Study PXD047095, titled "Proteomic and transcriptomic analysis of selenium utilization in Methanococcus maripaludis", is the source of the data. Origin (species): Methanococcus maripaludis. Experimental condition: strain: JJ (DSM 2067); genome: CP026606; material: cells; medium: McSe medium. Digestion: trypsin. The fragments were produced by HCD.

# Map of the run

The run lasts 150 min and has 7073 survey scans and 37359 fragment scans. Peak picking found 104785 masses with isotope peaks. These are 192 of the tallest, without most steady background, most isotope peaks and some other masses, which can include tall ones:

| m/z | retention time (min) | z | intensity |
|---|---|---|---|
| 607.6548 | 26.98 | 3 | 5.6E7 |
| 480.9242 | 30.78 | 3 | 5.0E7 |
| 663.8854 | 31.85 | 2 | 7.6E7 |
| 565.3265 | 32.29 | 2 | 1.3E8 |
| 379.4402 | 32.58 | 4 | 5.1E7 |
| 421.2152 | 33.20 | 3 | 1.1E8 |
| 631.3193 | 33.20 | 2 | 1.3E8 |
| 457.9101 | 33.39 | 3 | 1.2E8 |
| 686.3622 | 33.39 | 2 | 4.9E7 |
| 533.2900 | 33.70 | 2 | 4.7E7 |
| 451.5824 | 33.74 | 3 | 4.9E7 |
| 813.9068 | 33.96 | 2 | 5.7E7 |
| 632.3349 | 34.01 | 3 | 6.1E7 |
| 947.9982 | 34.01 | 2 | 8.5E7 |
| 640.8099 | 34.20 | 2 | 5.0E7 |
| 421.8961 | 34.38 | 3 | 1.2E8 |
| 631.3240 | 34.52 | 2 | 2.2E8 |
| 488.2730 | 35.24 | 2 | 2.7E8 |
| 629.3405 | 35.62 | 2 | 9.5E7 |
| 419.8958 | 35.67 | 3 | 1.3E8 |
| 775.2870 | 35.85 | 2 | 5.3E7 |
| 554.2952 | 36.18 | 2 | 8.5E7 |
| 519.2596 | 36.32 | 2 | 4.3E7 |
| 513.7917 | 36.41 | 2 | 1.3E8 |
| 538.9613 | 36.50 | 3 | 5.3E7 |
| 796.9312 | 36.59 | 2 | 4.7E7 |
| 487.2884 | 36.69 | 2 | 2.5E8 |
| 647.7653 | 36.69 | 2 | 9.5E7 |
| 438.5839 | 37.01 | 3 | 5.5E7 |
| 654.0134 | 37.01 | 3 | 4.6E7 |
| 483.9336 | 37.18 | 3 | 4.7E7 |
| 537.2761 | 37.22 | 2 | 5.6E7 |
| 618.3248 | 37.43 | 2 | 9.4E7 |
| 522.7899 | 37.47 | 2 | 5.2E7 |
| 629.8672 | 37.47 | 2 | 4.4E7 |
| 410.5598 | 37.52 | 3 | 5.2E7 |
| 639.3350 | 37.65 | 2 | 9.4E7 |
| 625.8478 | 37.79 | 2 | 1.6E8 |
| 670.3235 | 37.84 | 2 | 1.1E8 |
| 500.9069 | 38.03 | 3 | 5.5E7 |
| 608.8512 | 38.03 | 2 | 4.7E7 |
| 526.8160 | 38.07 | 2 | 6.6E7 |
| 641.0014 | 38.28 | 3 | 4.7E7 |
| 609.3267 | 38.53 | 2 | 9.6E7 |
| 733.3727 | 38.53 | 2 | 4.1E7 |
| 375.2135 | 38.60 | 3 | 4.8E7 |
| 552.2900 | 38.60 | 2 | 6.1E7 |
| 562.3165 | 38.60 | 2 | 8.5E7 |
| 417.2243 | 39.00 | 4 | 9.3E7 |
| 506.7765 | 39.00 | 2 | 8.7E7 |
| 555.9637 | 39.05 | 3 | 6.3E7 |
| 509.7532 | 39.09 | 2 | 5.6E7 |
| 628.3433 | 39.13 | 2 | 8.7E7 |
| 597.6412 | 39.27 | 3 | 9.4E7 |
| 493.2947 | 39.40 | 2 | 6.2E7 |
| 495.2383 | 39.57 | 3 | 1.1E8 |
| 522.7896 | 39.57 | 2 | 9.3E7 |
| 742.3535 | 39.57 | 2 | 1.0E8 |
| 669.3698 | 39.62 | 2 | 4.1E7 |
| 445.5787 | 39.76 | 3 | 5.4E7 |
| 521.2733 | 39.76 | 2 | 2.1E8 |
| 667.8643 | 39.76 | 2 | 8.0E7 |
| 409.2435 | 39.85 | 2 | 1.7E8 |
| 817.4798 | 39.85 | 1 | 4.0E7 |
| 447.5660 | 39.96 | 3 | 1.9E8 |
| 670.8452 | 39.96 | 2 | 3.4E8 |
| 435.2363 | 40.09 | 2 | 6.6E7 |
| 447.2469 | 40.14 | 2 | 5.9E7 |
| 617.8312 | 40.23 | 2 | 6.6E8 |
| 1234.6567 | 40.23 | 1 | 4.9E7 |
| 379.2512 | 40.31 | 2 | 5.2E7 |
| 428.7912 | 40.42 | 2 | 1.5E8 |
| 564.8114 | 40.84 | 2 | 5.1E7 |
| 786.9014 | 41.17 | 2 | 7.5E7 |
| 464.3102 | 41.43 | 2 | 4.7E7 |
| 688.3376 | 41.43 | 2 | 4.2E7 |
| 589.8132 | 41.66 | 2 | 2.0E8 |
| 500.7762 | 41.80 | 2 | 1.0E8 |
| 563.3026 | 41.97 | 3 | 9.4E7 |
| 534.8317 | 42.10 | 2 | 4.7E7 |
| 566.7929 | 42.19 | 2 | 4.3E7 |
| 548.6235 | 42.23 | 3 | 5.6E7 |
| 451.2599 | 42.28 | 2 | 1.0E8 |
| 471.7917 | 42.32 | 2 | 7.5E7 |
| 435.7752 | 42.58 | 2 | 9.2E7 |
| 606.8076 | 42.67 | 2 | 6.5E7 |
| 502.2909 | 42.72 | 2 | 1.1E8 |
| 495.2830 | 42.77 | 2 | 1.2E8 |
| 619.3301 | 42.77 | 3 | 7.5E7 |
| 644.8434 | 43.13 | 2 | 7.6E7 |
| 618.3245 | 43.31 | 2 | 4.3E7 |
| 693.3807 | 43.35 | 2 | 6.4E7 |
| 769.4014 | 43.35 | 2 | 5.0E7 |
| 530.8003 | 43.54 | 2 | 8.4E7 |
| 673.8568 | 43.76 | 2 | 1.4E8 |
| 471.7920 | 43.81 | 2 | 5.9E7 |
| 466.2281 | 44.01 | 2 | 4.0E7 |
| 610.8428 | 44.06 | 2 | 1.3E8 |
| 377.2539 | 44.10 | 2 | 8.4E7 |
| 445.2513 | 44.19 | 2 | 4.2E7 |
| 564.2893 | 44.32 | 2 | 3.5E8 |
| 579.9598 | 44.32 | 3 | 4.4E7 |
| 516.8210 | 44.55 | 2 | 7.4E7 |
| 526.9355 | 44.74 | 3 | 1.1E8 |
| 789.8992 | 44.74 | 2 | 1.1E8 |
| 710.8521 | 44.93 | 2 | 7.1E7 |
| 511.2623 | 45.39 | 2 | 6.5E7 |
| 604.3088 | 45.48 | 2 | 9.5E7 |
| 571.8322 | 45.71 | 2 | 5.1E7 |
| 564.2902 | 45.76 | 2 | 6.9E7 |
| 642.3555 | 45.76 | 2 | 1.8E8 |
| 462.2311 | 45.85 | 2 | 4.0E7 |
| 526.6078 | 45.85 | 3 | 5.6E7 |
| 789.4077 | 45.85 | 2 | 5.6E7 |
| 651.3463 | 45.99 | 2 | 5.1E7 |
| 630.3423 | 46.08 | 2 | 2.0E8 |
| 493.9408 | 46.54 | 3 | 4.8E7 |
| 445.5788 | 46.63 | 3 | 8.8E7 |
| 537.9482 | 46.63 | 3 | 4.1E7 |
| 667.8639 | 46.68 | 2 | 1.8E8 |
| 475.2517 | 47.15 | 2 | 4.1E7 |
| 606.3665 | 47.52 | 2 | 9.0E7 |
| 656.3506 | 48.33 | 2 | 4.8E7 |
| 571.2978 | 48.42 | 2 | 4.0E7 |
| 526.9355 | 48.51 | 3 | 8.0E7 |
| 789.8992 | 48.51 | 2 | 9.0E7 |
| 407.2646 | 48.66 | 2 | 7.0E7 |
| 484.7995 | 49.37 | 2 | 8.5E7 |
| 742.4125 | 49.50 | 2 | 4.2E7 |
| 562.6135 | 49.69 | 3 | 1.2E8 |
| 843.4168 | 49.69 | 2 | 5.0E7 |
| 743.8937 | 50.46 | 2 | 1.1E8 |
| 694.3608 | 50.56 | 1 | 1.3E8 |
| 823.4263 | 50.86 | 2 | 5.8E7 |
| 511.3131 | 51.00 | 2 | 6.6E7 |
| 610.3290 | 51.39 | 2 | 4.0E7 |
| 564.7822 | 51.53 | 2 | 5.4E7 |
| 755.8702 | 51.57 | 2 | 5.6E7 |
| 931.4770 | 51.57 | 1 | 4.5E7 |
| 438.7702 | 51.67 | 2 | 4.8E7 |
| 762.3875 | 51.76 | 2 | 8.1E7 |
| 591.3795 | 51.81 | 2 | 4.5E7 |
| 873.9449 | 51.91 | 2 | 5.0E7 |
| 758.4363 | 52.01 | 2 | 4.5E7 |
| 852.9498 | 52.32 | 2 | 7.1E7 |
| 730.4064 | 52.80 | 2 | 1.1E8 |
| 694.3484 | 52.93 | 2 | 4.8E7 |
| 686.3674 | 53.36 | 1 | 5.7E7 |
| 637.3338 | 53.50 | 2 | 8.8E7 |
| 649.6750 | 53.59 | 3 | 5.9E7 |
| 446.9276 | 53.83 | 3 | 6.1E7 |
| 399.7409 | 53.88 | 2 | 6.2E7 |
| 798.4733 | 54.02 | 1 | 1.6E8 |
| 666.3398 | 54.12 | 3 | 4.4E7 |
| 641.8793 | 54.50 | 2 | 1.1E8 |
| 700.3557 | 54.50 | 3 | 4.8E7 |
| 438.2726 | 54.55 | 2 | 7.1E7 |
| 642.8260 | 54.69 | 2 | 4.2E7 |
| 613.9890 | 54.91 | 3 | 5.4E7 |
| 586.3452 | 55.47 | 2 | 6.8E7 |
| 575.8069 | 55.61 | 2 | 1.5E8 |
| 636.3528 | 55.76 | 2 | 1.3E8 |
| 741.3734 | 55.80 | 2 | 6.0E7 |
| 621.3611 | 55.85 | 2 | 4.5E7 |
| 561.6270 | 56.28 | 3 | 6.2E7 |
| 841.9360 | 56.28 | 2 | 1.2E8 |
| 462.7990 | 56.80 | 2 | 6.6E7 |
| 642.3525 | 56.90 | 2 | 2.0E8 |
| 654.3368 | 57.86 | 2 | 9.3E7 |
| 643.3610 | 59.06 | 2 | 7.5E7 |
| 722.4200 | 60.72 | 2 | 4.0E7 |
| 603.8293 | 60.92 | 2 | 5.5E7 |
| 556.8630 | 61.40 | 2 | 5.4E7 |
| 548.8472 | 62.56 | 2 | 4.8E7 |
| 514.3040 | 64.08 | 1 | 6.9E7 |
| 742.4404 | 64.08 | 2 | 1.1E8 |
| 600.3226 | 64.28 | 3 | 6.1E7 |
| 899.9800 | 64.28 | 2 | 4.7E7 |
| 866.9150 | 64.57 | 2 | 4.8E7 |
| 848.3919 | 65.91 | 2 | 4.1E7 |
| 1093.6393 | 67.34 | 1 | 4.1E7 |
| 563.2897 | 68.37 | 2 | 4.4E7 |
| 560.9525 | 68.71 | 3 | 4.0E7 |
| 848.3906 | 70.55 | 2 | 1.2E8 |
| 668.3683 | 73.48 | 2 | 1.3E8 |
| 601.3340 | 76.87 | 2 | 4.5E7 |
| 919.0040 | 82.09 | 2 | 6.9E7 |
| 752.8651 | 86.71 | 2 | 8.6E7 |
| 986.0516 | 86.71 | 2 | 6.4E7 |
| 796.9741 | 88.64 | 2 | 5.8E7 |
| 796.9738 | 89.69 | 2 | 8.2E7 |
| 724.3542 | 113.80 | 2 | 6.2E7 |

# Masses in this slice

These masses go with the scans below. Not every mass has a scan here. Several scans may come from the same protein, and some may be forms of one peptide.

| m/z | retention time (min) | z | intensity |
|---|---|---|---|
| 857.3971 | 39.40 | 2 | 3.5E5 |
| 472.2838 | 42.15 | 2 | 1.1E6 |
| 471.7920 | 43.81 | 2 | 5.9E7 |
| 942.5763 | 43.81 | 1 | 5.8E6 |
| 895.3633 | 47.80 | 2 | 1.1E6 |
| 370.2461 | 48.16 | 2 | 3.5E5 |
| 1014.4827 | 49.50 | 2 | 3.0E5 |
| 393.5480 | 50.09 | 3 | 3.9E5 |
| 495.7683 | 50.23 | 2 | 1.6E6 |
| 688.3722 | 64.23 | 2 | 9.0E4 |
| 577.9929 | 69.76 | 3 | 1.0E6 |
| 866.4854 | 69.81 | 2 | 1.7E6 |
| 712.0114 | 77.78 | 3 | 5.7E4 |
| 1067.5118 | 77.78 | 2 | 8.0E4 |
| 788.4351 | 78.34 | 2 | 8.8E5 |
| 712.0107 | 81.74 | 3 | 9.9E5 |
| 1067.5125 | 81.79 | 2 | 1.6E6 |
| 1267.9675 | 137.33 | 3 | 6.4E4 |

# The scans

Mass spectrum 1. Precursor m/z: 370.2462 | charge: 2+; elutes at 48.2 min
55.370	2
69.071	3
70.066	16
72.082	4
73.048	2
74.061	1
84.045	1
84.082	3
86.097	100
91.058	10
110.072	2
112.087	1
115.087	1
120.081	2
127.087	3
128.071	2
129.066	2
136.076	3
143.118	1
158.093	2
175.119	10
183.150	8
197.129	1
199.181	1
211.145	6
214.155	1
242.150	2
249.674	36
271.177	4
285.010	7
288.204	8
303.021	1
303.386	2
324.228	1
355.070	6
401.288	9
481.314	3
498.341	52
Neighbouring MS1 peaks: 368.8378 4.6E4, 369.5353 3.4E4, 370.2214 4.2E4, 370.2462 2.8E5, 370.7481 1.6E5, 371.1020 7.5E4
Best candidate: AGIPIIR
Conf.: confident
Protein: Benzoyl-CoA reductase/2-hydroxyglutaryl-CoA dehydratase subunit BcrC/BadD/HgdB (HNP85_001789, A0A7J9NVU9)
Fragment ions: {"70.066": "P immonium", "86.097": "L/I immonium", "112.087": "R-NH3 immonium", "129.066": "b2", "158.093": "y1-NH3", "175.119": "y1", "183.150": "internal-IP-CO", "211.145": "internal-IP", "214.155": "a3", "242.150": "b3", "249.674": "y4++", "271.177": "y2-NH3", "288.204": "y2", "324.228": "internal-IPI", "401.288": "y3", "481.314": "y4-NH3", "498.341": "y4"}

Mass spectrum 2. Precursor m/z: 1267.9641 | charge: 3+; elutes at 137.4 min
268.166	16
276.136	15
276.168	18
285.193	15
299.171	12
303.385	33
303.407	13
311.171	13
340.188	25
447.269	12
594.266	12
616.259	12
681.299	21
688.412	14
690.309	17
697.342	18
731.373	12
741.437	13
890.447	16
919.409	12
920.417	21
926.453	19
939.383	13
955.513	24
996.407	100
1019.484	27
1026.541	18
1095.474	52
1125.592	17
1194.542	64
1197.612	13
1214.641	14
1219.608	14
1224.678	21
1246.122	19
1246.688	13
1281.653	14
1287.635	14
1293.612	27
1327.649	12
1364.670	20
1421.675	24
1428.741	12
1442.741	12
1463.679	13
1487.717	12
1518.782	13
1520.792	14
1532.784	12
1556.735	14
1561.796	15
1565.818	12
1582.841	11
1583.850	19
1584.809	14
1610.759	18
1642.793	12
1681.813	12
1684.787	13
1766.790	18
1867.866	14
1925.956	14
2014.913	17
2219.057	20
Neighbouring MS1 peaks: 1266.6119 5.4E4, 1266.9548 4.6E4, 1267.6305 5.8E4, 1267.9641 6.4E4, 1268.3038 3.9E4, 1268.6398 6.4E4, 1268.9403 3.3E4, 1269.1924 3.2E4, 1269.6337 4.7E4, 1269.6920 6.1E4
Best candidate: ILIAGC[+57.0215]PM[+15.9949]VAGNTK[+27.9949]IPELIEDTGAVVVGEESC[+57.0215]TGTR
Conf.: unlikely
Alternative assignments: [+27.9949]-ILIAGC[+57.0215]PM[+15.9949]VAGNTKIPELIEDTGAVVVGEESC[+57.0215]TGTR (unlikely)
The site of the modification is ambiguous.
Protein: Benzoyl-CoA reductase/2-hydroxyglutaryl-CoA dehydratase subunit BcrC/BadD/HgdB (HNP85_001789, A0A7J9NVU9), if the peptide is right
Fragment ions (top candidate): {"276.168": "y2", "340.188": "internal-IPE", "594.266": "y5", "681.299": "y6", "697.342": "internal-PELIED", "939.383": "y8", "996.407": "y9", "1095.474": "y10", "1194.542": "y11", "1219.608": "b23++", "1246.122": "b24-H2O++", "1293.612": "y12", "1421.675": "y14", "1565.818": "b15-H2O", "1766.790": "y17", "2219.057": "y21"}

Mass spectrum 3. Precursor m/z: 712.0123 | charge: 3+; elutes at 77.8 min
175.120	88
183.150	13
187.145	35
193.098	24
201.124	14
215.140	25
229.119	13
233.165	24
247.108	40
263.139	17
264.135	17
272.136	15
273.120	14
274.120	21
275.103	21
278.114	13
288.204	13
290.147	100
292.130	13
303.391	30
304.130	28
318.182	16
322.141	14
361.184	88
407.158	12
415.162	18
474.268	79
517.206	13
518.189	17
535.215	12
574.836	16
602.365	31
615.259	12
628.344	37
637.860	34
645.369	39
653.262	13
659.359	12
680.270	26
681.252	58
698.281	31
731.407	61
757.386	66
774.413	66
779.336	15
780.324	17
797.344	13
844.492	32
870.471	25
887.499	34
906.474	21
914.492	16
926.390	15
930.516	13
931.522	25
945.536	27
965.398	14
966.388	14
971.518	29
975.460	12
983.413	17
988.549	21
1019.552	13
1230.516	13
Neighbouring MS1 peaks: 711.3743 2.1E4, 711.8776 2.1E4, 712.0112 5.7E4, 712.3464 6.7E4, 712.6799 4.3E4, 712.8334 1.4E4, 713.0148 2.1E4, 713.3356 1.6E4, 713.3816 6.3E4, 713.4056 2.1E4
Best candidate: QYENYVEGYTIEK[+43.0058]LADR
Conf.: probable
Protein: Benzoyl-CoA reductase/2-hydroxyglutaryl-CoA dehydratase subunit BcrC/BadD/HgdB (HNP85_001789, A0A7J9NVU9)
Fragment ions: {"175.120": "y1", "187.145": "internal-TI-CO", "201.124": "internal-VE-CO", "215.140": "internal-TI", "229.119": "internal-VE", "263.139": "internal-YV", "264.135": "a2", "272.136": "y2-H2O", "273.120": "y2-NH3", "274.120": "b2-H2O", "275.103": "b2-NH3", "278.114": "internal-NY", "290.147": "y2", "292.130": "b2", "304.130": "internal-GYT-H2O", "322.141": "internal-GYT", "361.184": "y3", "407.158": "internal-YEN", "474.268": "y4", "517.206": "b4-H2O", "518.189": "b4-NH3", "535.215": "b4", "628.344": "y5-NH3", "645.369": "y5", "680.270": "b5-H2O", "681.252": "b5-NH3", "698.281": "b5", "757.386": "y6-NH3", "774.413": "y6", "779.336": "b6-H2O", "780.324": "b6-NH3", "797.344": "b6", "870.471": "y7-NH3", "887.499": "y7", "926.390": "b7", "965.398": "b8-H2O", "966.388": "b8-NH3", "971.518": "y8-NH3", "983.413": "b8", "988.549": "y8"}

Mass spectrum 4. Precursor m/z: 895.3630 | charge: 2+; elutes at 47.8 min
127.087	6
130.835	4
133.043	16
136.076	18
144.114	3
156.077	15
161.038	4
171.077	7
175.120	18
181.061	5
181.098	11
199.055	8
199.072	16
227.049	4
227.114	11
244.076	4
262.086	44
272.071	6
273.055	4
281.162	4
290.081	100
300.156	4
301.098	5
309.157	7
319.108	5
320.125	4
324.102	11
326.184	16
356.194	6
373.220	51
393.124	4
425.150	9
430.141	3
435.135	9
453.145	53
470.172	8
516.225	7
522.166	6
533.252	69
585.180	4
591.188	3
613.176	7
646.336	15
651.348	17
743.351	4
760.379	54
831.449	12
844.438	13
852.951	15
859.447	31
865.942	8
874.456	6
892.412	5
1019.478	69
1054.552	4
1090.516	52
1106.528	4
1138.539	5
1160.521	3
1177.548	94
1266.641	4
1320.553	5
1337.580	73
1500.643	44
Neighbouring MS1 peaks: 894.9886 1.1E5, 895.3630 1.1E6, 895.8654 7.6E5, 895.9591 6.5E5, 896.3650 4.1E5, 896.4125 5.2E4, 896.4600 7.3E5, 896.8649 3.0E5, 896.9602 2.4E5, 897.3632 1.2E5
Best candidate: C[+57.0215]EYC[+57.0215]SAC[+57.0215]VNIC[+57.0215]PTR
Conf.: confident
Protein: Energy-converting hydrogenase B subunit K (HNP85_001339, A0A8T4H2S6)
Fragment ions: {"133.043": "a1", "136.076": "Y immonium", "175.120": "y1", "262.086": "a2", "272.071": "b2-H2O", "290.081": "b2", "301.098": "internal-C[+57.0215]SA-H2O", "319.108": "internal-C[+57.0215]SA", "324.102": "internal-YC[+57.0215]", "356.194": "y3-NH3", "373.220": "y3", "425.150": "a3", "435.135": "b3-H2O", "453.145": "b3", "516.225": "y4-NH3", "533.252": "y4", "585.180": "a4", "613.176": "b4", "646.336": "y5", "743.351": "y6-NH3", "760.379": "y6", "859.447": "y7", "1019.478": "y8", "1090.516": "y9", "1160.521": "y10-NH3", "1177.548": "y10", "1320.553": "y11-NH3", "1337.580": "y11", "1500.643": "y12"}

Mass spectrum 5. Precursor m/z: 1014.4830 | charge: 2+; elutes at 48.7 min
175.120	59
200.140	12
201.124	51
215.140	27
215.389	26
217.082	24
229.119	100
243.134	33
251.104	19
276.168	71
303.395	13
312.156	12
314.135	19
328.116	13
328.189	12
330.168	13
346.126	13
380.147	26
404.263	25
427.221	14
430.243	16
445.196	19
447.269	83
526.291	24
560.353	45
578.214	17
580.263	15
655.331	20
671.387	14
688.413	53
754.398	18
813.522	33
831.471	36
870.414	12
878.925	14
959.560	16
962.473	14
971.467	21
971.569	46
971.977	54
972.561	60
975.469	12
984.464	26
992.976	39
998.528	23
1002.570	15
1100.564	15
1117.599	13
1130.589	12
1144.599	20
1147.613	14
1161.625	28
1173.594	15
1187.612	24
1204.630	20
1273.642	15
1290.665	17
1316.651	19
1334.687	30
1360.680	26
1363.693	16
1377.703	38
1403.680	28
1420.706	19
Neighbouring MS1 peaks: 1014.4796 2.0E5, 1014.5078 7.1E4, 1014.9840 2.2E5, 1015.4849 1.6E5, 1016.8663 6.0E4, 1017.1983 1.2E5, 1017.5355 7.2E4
Best candidate: VETDYSESDK[+100.0160]EQLKTR
Conf.: likely
Alternative assignments: VETDYSESDKEQLK[+100.0160]TR (unlikely)
The site of the modification is ambiguous.
Protein: Benzoyl-CoA reductase/2-hydroxyglutaryl-CoA dehydratase subunit BcrC/BadD/HgdB (HNP85_001789, A0A7J9NVU9)
Fragment ions (top candidate): {"175.120": "y1", "201.124": "a2", "229.119": "b2", "276.168": "y2", "312.156": "b3-H2O", "328.116": "internal-ETD-H2O", "330.168": "b3", "346.126": "internal-ETD", "380.147": "internal-TDY", "404.263": "y3", "445.196": "b4", "1002.570": "y7", "1100.564": "y8-NH3", "1117.599": "y8", "1187.612": "y9-NH3", "1204.630": "y9", "1316.651": "y10-NH3", "1403.680": "y11-NH3", "1420.706": "y11"}

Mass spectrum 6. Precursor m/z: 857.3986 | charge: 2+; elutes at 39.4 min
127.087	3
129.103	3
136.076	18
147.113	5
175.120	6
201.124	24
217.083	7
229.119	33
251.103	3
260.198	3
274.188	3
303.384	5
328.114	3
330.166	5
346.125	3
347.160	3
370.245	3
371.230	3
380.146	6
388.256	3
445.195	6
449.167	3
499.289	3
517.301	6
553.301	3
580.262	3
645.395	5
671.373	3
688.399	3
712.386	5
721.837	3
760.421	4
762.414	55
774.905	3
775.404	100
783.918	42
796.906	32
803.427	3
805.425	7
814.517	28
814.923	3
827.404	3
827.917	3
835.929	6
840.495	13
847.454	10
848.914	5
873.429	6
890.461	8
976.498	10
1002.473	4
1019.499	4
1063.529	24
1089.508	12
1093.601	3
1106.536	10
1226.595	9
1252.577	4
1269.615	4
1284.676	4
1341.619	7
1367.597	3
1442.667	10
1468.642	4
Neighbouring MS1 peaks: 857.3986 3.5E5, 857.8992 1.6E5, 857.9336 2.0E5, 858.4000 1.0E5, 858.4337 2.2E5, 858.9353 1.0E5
Best candidate: VETDYSESDK[+43.0058]EQLK
Conf.: probable
Protein: Benzoyl-CoA reductase/2-hydroxyglutaryl-CoA dehydratase subunit BcrC/BadD/HgdB (HNP85_001789, A0A7J9NVU9)
Fragment ions: {"129.103": "y1-H2O", "136.076": "Y immonium", "147.113": "y1", "201.124": "a2", "229.119": "b2", "260.198": "y2", "328.114": "internal-ETD-H2O", "330.166": "b3", "346.125": "internal-ETD", "370.245": "y3-H2O", "371.230": "y3-NH3", "380.146": "internal-TDY", "388.256": "y3", "445.195": "b4", "499.289": "y4-H2O", "517.301": "y4", "671.373": "y5-NH3", "688.399": "y5", "803.427": "y6", "873.429": "y7-NH3", "890.461": "y7", "1002.473": "y8-NH3", "1019.499": "y8", "1089.508": "y9-NH3", "1106.536": "y9", "1252.577": "y10-NH3", "1367.597": "y11-NH3", "1468.642": "y12-NH3"}

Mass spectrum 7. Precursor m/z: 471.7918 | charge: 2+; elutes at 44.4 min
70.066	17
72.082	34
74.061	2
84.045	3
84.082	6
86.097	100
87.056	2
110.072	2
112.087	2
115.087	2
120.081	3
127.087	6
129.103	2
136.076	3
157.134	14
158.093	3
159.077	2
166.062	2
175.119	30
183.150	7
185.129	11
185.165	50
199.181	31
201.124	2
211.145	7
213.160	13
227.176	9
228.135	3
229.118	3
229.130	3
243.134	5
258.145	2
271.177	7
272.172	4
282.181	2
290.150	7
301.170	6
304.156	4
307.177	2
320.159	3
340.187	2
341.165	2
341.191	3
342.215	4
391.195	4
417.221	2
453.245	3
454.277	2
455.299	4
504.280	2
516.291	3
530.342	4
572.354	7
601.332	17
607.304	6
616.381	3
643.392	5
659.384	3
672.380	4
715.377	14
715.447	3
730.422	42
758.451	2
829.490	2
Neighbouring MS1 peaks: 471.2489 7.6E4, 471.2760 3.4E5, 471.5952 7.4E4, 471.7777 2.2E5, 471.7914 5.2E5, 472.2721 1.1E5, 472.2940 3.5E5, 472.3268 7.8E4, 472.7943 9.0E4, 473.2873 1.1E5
Best candidate: LVSAVNLAR
Conf.: confident
Protein: AMP phosphorylase (MMP0327, Q6M0E4)
Fragment ions: {"72.082": "V immonium", "86.097": "L/I immonium", "87.056": "N immonium", "112.087": "R-NH3 immonium", "157.134": "internal-LA-CO", "158.093": "y1-NH3", "159.077": "internal-SA", "175.119": "y1", "185.129": "internal-LA", "185.165": "a2", "213.160": "b2", "228.135": "internal-NL", "229.130": "y2-NH3", "258.145": "internal-VSA", "282.181": "b3-H2O", "342.215": "y3-NH3", "572.354": "y5", "643.392": "y6", "730.422": "y7", "829.490": "y8"}

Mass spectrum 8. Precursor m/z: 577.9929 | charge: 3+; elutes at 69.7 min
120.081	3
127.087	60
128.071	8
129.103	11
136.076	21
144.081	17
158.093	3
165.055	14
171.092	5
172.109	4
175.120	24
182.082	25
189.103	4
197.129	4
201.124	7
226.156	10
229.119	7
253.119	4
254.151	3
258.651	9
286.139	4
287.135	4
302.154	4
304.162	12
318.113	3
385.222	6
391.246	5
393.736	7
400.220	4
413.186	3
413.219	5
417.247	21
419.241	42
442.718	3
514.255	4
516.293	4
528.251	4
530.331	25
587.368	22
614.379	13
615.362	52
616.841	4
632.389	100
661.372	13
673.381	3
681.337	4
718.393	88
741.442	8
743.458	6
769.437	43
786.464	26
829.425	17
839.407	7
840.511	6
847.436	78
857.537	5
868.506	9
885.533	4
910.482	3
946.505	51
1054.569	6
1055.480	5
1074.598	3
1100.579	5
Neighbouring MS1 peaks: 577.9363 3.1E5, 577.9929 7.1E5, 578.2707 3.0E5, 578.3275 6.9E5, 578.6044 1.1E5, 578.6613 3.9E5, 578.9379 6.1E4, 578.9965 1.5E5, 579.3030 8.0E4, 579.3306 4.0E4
Best candidate: RVYPVK[+43.0058]VEGMLIER
Conf.: probable
Protein: AMP phosphorylase (MMP0327, Q6M0E4) (or a close relative)
Fragment ions: {"136.076": "Y immonium", "158.093": "y1-NH3", "175.120": "y1", "197.129": "internal-PV", "201.124": "internal-VE-CO", "229.119": "internal-VE", "258.651": "b4++", "286.139": "internal-VEG", "287.135": "y2-NH3", "302.154": "internal-GML", "304.162": "y2", "318.113": "internal-EGM", "385.222": "b6-NH3++", "391.246": "a3", "393.736": "b6++", "400.220": "y3-NH3", "417.247": "y3", "419.241": "b3", "516.293": "b4", "530.331": "y4", "587.368": "a5", "615.362": "b5", "661.372": "y5", "718.393": "y6", "769.437": "b6-NH3", "786.464": "b6", "829.425": "y7-H2O", "847.436": "y7", "857.537": "a7", "868.506": "b7-NH3", "885.533": "b7", "946.505": "y8", "1054.569": "b9-NH3", "1100.579": "y9-NH3"}

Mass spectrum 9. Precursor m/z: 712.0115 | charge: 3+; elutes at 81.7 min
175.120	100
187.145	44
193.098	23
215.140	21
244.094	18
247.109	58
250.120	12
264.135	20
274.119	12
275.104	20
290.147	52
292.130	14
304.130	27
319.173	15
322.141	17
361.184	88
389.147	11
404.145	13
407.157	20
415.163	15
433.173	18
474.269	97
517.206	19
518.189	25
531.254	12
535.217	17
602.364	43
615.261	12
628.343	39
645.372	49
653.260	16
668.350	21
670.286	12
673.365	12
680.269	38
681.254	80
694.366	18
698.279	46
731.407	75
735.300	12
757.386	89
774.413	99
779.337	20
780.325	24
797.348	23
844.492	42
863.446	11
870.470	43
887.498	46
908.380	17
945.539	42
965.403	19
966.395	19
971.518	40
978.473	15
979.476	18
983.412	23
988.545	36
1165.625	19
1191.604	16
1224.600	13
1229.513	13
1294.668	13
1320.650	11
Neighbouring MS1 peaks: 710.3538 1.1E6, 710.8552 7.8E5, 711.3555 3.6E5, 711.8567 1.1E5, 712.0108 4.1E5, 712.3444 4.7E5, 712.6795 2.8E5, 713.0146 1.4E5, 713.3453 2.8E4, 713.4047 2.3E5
The same precursor as scan 3, but 4 min later. The peaks in common include scan 3's y1, y2, y3, y4, y5, y6, y7 and y8.
Best candidate: QYENYVEGYTIEK[+43.0058]LADR
Conf.: probable
Protein: Benzoyl-CoA reductase/2-hydroxyglutaryl-CoA dehydratase subunit BcrC/BadD/HgdB (HNP85_001789, A0A7J9NVU9)
Fragment ions: {"175.120": "y1", "187.145": "internal-TI-CO", "215.140": "internal-TI", "244.094": "internal-EN", "264.135": "a2", "274.119": "b2-H2O", "275.104": "b2-NH3", "290.147": "y2", "292.130": "b2", "304.130": "internal-GYT-H2O", "322.141": "internal-GYT", "361.184": "y3", "389.147": "internal-YEN-H2O", "404.145": "b3-NH3", "407.157": "internal-YEN", "474.269": "y4", "517.206": "b4-H2O", "518.189": "b4-NH3", "535.217": "b4", "628.343": "y5-NH3", "645.372": "y5", "670.286": "a5", "680.269": "b5-H2O", "681.254": "b5-NH3", "698.279": "b5", "757.386": "y6-NH3", "774.413": "y6", "779.337": "b6-H2O", "780.325": "b6-NH3", "797.348": "b6", "870.470": "y7-NH3", "887.498": "y7", "908.380": "b7-H2O", "965.403": "b8-H2O", "966.395": "b8-NH3", "971.518": "y8-NH3", "983.412": "b8", "988.545": "y8", "1191.604": "y10-NH3", "1229.513": "b10-H2O", "1320.650": "y11-NH3"}

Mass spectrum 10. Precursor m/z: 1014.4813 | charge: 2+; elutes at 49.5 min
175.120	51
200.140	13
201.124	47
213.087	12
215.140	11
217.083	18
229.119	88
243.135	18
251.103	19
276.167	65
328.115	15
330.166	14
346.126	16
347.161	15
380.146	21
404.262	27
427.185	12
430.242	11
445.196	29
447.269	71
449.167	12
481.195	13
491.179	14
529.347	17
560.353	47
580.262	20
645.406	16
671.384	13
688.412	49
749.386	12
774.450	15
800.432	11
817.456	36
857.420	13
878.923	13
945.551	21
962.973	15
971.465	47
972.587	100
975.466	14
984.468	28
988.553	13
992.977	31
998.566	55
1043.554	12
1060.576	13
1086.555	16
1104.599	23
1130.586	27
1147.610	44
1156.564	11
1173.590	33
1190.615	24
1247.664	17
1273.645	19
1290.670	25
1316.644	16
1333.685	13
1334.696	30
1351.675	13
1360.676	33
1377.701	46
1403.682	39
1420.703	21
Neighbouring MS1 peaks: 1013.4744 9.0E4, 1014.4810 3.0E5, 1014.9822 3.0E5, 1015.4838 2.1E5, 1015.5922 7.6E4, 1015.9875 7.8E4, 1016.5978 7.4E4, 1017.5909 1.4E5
Best candidate: VETDYSESDK[+100.0160]EQLKTR
Conf.: possible
Protein: Benzoyl-CoA reductase/2-hydroxyglutaryl-CoA dehydratase subunit BcrC/BadD/HgdB (HNP85_001789, A0A7J9NVU9), if the peptide is right
Fragment ions: {"175.120": "y1", "201.124": "a2", "229.119": "b2", "276.167": "y2", "328.115": "internal-ETD-H2O", "330.166": "b3", "346.126": "internal-ETD", "380.146": "internal-TDY", "404.262": "y3", "427.185": "b4-H2O", "445.196": "b4", "645.406": "y5", "774.450": "y6", "1316.644": "y10-NH3", "1403.682": "y11-NH3", "1420.703": "y11"}

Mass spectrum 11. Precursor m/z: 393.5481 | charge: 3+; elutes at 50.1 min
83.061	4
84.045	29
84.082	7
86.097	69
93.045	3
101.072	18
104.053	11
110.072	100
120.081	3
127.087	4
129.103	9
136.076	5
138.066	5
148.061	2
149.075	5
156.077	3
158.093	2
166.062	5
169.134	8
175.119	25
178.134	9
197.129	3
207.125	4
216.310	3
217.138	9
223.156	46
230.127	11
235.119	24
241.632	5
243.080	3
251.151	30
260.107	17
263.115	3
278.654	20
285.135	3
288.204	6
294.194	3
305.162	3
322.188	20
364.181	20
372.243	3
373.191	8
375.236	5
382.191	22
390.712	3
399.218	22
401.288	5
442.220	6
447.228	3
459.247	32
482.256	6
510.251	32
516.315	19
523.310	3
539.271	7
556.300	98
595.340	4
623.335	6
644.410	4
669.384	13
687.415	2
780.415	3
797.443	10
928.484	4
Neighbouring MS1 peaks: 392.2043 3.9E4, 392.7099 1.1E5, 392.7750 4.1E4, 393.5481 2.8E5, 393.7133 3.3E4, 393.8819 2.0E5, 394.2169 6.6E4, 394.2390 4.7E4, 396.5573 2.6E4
Best candidate: HIMQLPHFR
Conf.: confident
Protein: Benzoyl-CoA reductase/2-hydroxyglutaryl-CoA dehydratase subunit BcrC/BadD/HgdB (HNP85_001789, A0A7J9NVU9)
Fragment ions: {"84.045": "Q-NH3 immonium", "86.097": "L/I immonium", "101.072": "Q immonium", "104.053": "M immonium", "110.072": "H immonium", "120.081": "F immonium", "158.093": "y1-NH3", "175.119": "y1", "207.125": "internal-PH-CO", "223.156": "a2", "230.127": "y3++", "235.119": "internal-PH", "251.151": "b2", "260.107": "internal-MQ", "278.654": "y4++", "285.135": "internal-HF", "305.162": "y2-NH3", "322.188": "y2", "364.181": "b3-H2O", "373.191": "internal-IMQ", "382.191": "b3", "390.712": "y6-NH3++", "442.220": "y3-NH3", "459.247": "y3", "482.256": "a4", "510.251": "b4", "539.271": "y4-NH3", "556.300": "y4", "595.340": "a5", "623.335": "b5", "669.384": "y5", "780.415": "y6-NH3", "797.443": "y6", "928.484": "y7"}

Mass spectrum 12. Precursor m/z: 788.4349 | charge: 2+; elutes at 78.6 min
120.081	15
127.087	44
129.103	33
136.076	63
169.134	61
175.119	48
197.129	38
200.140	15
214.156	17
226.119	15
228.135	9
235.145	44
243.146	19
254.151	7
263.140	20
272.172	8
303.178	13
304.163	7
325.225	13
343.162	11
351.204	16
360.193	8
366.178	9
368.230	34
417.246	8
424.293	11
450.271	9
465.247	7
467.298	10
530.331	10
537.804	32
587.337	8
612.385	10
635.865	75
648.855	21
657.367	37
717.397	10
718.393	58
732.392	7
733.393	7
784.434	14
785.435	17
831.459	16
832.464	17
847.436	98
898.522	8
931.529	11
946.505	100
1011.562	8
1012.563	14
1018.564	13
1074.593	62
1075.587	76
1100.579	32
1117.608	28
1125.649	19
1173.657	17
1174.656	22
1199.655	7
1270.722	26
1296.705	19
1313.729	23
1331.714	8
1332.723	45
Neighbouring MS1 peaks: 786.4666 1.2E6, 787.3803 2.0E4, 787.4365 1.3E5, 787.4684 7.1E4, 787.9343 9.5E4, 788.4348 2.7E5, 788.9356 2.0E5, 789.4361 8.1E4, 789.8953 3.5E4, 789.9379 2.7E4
Best candidate: unknown

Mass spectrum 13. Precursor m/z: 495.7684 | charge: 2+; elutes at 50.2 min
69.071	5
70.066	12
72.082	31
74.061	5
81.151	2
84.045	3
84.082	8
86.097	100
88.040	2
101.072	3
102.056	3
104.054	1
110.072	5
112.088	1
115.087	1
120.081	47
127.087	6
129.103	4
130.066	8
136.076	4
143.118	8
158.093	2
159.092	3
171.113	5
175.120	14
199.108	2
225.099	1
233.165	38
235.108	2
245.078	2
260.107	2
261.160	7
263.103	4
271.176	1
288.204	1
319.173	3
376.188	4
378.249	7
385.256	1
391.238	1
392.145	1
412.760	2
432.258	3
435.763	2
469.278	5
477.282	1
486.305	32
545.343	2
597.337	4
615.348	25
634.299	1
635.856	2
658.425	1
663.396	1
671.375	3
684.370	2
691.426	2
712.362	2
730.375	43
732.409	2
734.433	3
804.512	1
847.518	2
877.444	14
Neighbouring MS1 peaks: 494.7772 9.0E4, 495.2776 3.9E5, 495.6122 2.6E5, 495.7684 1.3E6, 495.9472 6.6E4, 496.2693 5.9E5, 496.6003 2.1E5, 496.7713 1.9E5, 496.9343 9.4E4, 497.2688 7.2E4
Best candidate: IFDEPTLR
Conf.: confident
Protein: site-specific DNA-methyltransferase (adenine-specific) (H0S71_00035, A0A7J9S0D5)
Fragment ions: {"70.066": "P immonium", "74.061": "T immonium", "84.045": "E-H2O immonium", "86.097": "L/I immonium", "88.040": "D immonium", "102.056": "E immonium", "112.088": "R-NH3 immonium", "120.081": "F immonium", "158.093": "y1-NH3", "171.113": "internal-PT-CO", "175.120": "y1", "199.108": "internal-PT", "233.165": "a2", "235.108": "internal-FD-CO", "245.078": "internal-DE", "261.160": "b2", "263.103": "internal-FD", "271.176": "y2-NH3", "288.204": "y2", "376.188": "b3", "392.145": "internal-FDE", "469.278": "y4-NH3", "486.305": "y4", "597.337": "y5-H2O", "615.348": "y5", "712.362": "y6-H2O", "730.375": "y6", "877.444": "y7"}

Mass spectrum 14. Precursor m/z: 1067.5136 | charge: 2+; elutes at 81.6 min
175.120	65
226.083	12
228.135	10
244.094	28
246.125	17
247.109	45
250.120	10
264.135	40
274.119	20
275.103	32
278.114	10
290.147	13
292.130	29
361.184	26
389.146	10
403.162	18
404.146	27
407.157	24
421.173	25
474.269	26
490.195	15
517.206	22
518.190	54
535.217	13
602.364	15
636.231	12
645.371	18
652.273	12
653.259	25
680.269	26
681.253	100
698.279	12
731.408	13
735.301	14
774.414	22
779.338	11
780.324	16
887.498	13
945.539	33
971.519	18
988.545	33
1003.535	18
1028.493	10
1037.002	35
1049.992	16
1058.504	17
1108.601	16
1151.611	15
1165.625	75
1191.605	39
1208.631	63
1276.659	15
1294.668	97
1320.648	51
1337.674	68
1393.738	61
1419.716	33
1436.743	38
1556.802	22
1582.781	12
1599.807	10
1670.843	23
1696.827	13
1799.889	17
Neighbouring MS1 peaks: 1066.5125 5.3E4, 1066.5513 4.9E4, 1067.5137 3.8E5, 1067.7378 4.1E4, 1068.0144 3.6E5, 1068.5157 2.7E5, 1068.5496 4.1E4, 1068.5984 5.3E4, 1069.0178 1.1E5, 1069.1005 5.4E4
Same neutral mass as scan 9, at another charge and at about the same time. Recurring here: that scan's y1, y2, y3, y4, y5, y6, y7 and y8.
Best candidate: QYENYVEGYTIEK[+43.0058]LADR
Conf.: probable
Protein: Benzoyl-CoA reductase/2-hydroxyglutaryl-CoA dehydratase subunit BcrC/BadD/HgdB (HNP85_001789, A0A7J9NVU9)
Fragment ions: {"175.120": "y1", "226.083": "internal-EN-H2O", "244.094": "internal-EN", "250.120": "internal-NY-CO", "264.135": "a2", "274.119": "b2-H2O", "275.103": "b2-NH3", "278.114": "internal-NY", "290.147": "y2", "292.130": "b2", "361.184": "y3", "389.146": "internal-YEN-H2O", "403.162": "b3-H2O", "404.146": "b3-NH3", "407.157": "internal-YEN", "421.173": "b3", "474.269": "y4", "517.206": "b4-H2O", "518.190": "b4-NH3", "535.217": "b4", "645.371": "y5", "680.269": "b5-H2O", "681.253": "b5-NH3", "698.279": "b5", "774.414": "y6", "779.338": "b6-H2O", "780.324": "b6-NH3", "887.498": "y7", "971.519": "y8-NH3", "988.545": "y8", "1058.504": "parent-H2O++", "1151.611": "y9", "1191.605": "y10-NH3", "1208.631": "y10", "1320.648": "y11-NH3", "1337.674": "y11", "1419.716": "y12-NH3", "1436.743": "y12", "1582.781": "y13-NH3", "1599.807": "y13", "1696.827": "y14-NH3"}

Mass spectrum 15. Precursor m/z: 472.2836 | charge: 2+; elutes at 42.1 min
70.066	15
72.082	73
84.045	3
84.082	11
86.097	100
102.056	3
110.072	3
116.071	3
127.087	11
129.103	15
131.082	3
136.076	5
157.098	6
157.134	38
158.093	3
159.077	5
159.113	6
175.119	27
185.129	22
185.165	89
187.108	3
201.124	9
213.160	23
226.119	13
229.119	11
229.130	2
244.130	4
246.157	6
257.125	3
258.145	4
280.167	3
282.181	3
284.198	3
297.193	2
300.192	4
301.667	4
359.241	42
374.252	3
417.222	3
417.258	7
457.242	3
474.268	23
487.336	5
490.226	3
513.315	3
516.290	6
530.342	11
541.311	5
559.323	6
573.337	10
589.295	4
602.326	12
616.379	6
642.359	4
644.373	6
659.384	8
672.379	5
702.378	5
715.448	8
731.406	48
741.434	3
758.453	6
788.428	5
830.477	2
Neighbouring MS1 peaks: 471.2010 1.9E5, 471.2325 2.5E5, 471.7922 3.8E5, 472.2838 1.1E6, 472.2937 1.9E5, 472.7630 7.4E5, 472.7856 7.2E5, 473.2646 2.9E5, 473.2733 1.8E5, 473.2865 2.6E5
Against scan 7, the neutral mass is about 0.98 Da heavier. Shared peaks include that scan's b2 and y1. Moved by the same mass: that scan's y5 to 573.337, y6 to 644.373, y7 to 731.406, y8 to 830.477.
Best candidate: LVSAVN[+0.9840]LAR
Conf.: confident
Protein: AMP phosphorylase (MMP0327, Q6M0E4)
Fragment ions: {"72.082": "V immonium", "86.097": "L/I immonium", "131.082": "internal-SA-CO", "157.134": "internal-LA-CO", "158.093": "y1-NH3", "159.077": "internal-SA", "159.113": "internal-VS-CO", "175.119": "y1", "185.129": "internal-LA", "185.165": "a2", "187.108": "internal-VS", "201.124": "internal-N[+0.9840]L-CO", "213.160": "b2", "229.119": "internal-N[+0.9840]L", "229.130": "y2-NH3", "246.157": "y2", "258.145": "internal-VSA", "282.181": "b3-H2O", "300.192": "b3", "359.241": "y3", "457.242": "y4-NH3", "474.268": "y4", "573.337": "y5", "644.373": "y6", "731.406": "y7", "830.477": "y8"}

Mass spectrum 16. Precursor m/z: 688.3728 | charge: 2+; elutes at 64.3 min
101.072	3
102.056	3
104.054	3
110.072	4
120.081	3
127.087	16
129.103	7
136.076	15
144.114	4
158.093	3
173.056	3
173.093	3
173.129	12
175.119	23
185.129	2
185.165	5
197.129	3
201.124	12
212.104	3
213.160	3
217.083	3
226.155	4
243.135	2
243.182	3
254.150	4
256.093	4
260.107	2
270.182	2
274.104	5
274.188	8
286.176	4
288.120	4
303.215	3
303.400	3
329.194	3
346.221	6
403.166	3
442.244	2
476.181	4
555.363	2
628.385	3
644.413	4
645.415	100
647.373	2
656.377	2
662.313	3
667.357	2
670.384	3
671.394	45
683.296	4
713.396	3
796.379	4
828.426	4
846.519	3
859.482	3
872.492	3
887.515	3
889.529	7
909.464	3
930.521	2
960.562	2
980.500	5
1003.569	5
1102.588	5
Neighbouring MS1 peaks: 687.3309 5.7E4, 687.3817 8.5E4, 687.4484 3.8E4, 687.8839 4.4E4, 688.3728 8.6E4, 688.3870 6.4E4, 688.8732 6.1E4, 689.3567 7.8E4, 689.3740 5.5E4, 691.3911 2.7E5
Best candidate: no peptide assigned

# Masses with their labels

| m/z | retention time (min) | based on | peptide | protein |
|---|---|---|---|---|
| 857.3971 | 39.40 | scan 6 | VETDYSESDK[+43.0058]EQLK | Benzoyl-CoA reductase/2-hydroxyglutaryl-CoA dehydratase subunit BcrC/BadD/HgdB (A0A7J9NVU9) |
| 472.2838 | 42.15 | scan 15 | LVSAVN[+0.9840]LAR | MMP0327 |
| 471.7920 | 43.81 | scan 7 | LVSAVNLAR | MMP0327 |
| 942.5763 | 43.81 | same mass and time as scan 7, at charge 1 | LVSAVNLAR | MMP0327 |
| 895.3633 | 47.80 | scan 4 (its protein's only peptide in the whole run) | C[+57.0215]EYC[+57.0215]SAC[+57.0215]VNIC[+57.0215]PTR | Energy-converting hydrogenase B subunit K (A0A8T4H2S6) (rests on one peptide) |
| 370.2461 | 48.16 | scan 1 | AGIPIIR | Benzoyl-CoA reductase/2-hydroxyglutaryl-CoA dehydratase subunit BcrC/BadD/HgdB (A0A7J9NVU9) |
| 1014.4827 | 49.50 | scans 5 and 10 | VETDYSESDK[+100.0160]EQLKTR (site uncertain) | Benzoyl-CoA reductase/2-hydroxyglutaryl-CoA dehydratase subunit BcrC/BadD/HgdB (A0A7J9NVU9) |
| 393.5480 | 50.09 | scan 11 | HIMQLPHFR | Benzoyl-CoA reductase/2-hydroxyglutaryl-CoA dehydratase subunit BcrC/BadD/HgdB (A0A7J9NVU9) |
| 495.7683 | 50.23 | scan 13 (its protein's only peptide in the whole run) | IFDEPTLR | site-specific DNA-methyltransferase (adenine-specific) (A0A7J9S0D5) (rests on one peptide) |
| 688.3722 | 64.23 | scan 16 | unknown | - |
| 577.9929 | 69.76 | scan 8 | RVYPVK[+43.0058]VEGMLIER | MMP0327 (or a close relative) |
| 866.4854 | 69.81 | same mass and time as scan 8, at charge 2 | RVYPVK[+43.0058]VEGMLIER | MMP0327 (or a close relative) |
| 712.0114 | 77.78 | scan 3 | QYENYVEGYTIEK[+43.0058]LADR | Benzoyl-CoA reductase/2-hydroxyglutaryl-CoA dehydratase subunit BcrC/BadD/HgdB (A0A7J9NVU9) |
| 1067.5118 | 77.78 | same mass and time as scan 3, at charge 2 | QYENYVEGYTIEK[+43.0058]LADR | Benzoyl-CoA reductase/2-hydroxyglutaryl-CoA dehydratase subunit BcrC/BadD/HgdB (A0A7J9NVU9) |
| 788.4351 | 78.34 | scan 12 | unknown | - |
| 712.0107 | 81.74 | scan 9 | QYENYVEGYTIEK[+43.0058]LADR | Benzoyl-CoA reductase/2-hydroxyglutaryl-CoA dehydratase subunit BcrC/BadD/HgdB (A0A7J9NVU9) |
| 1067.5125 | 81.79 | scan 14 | QYENYVEGYTIEK[+43.0058]LADR | Benzoyl-CoA reductase/2-hydroxyglutaryl-CoA dehydratase subunit BcrC/BadD/HgdB (A0A7J9NVU9) |
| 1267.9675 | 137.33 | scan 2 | ILIAGC[+57.0215]PM[+15.9949]VAGNTK[+27.9949]IPELIEDTGAVVVGEESC[+57.0215]TGTR (only a guess) | Benzoyl-CoA reductase/2-hydroxyglutaryl-CoA dehydratase subunit BcrC/BadD/HgdB (A0A7J9NVU9), if the peptide is right |

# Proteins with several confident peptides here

- Scans 1, 3, 5, 6, 9, 11 and 14: 5 peptides of Benzoyl-CoA reductase/2-hydroxyglutaryl-CoA dehydratase subunit BcrC/BadD/HgdB (HNP85_001789, A0A7J9NVU9). These scans cover residues 121-129, 271-287 and 343-365 of its 373 residues. Scans 2 and 10 may belong here too.
- Scans 7, 8 and 15: 2 peptides of AMP phosphorylase (MMP0327, Q6M0E4). These scans cover residues 479-501 of its 505 residues. 1 of the peptides could also come from a close relative.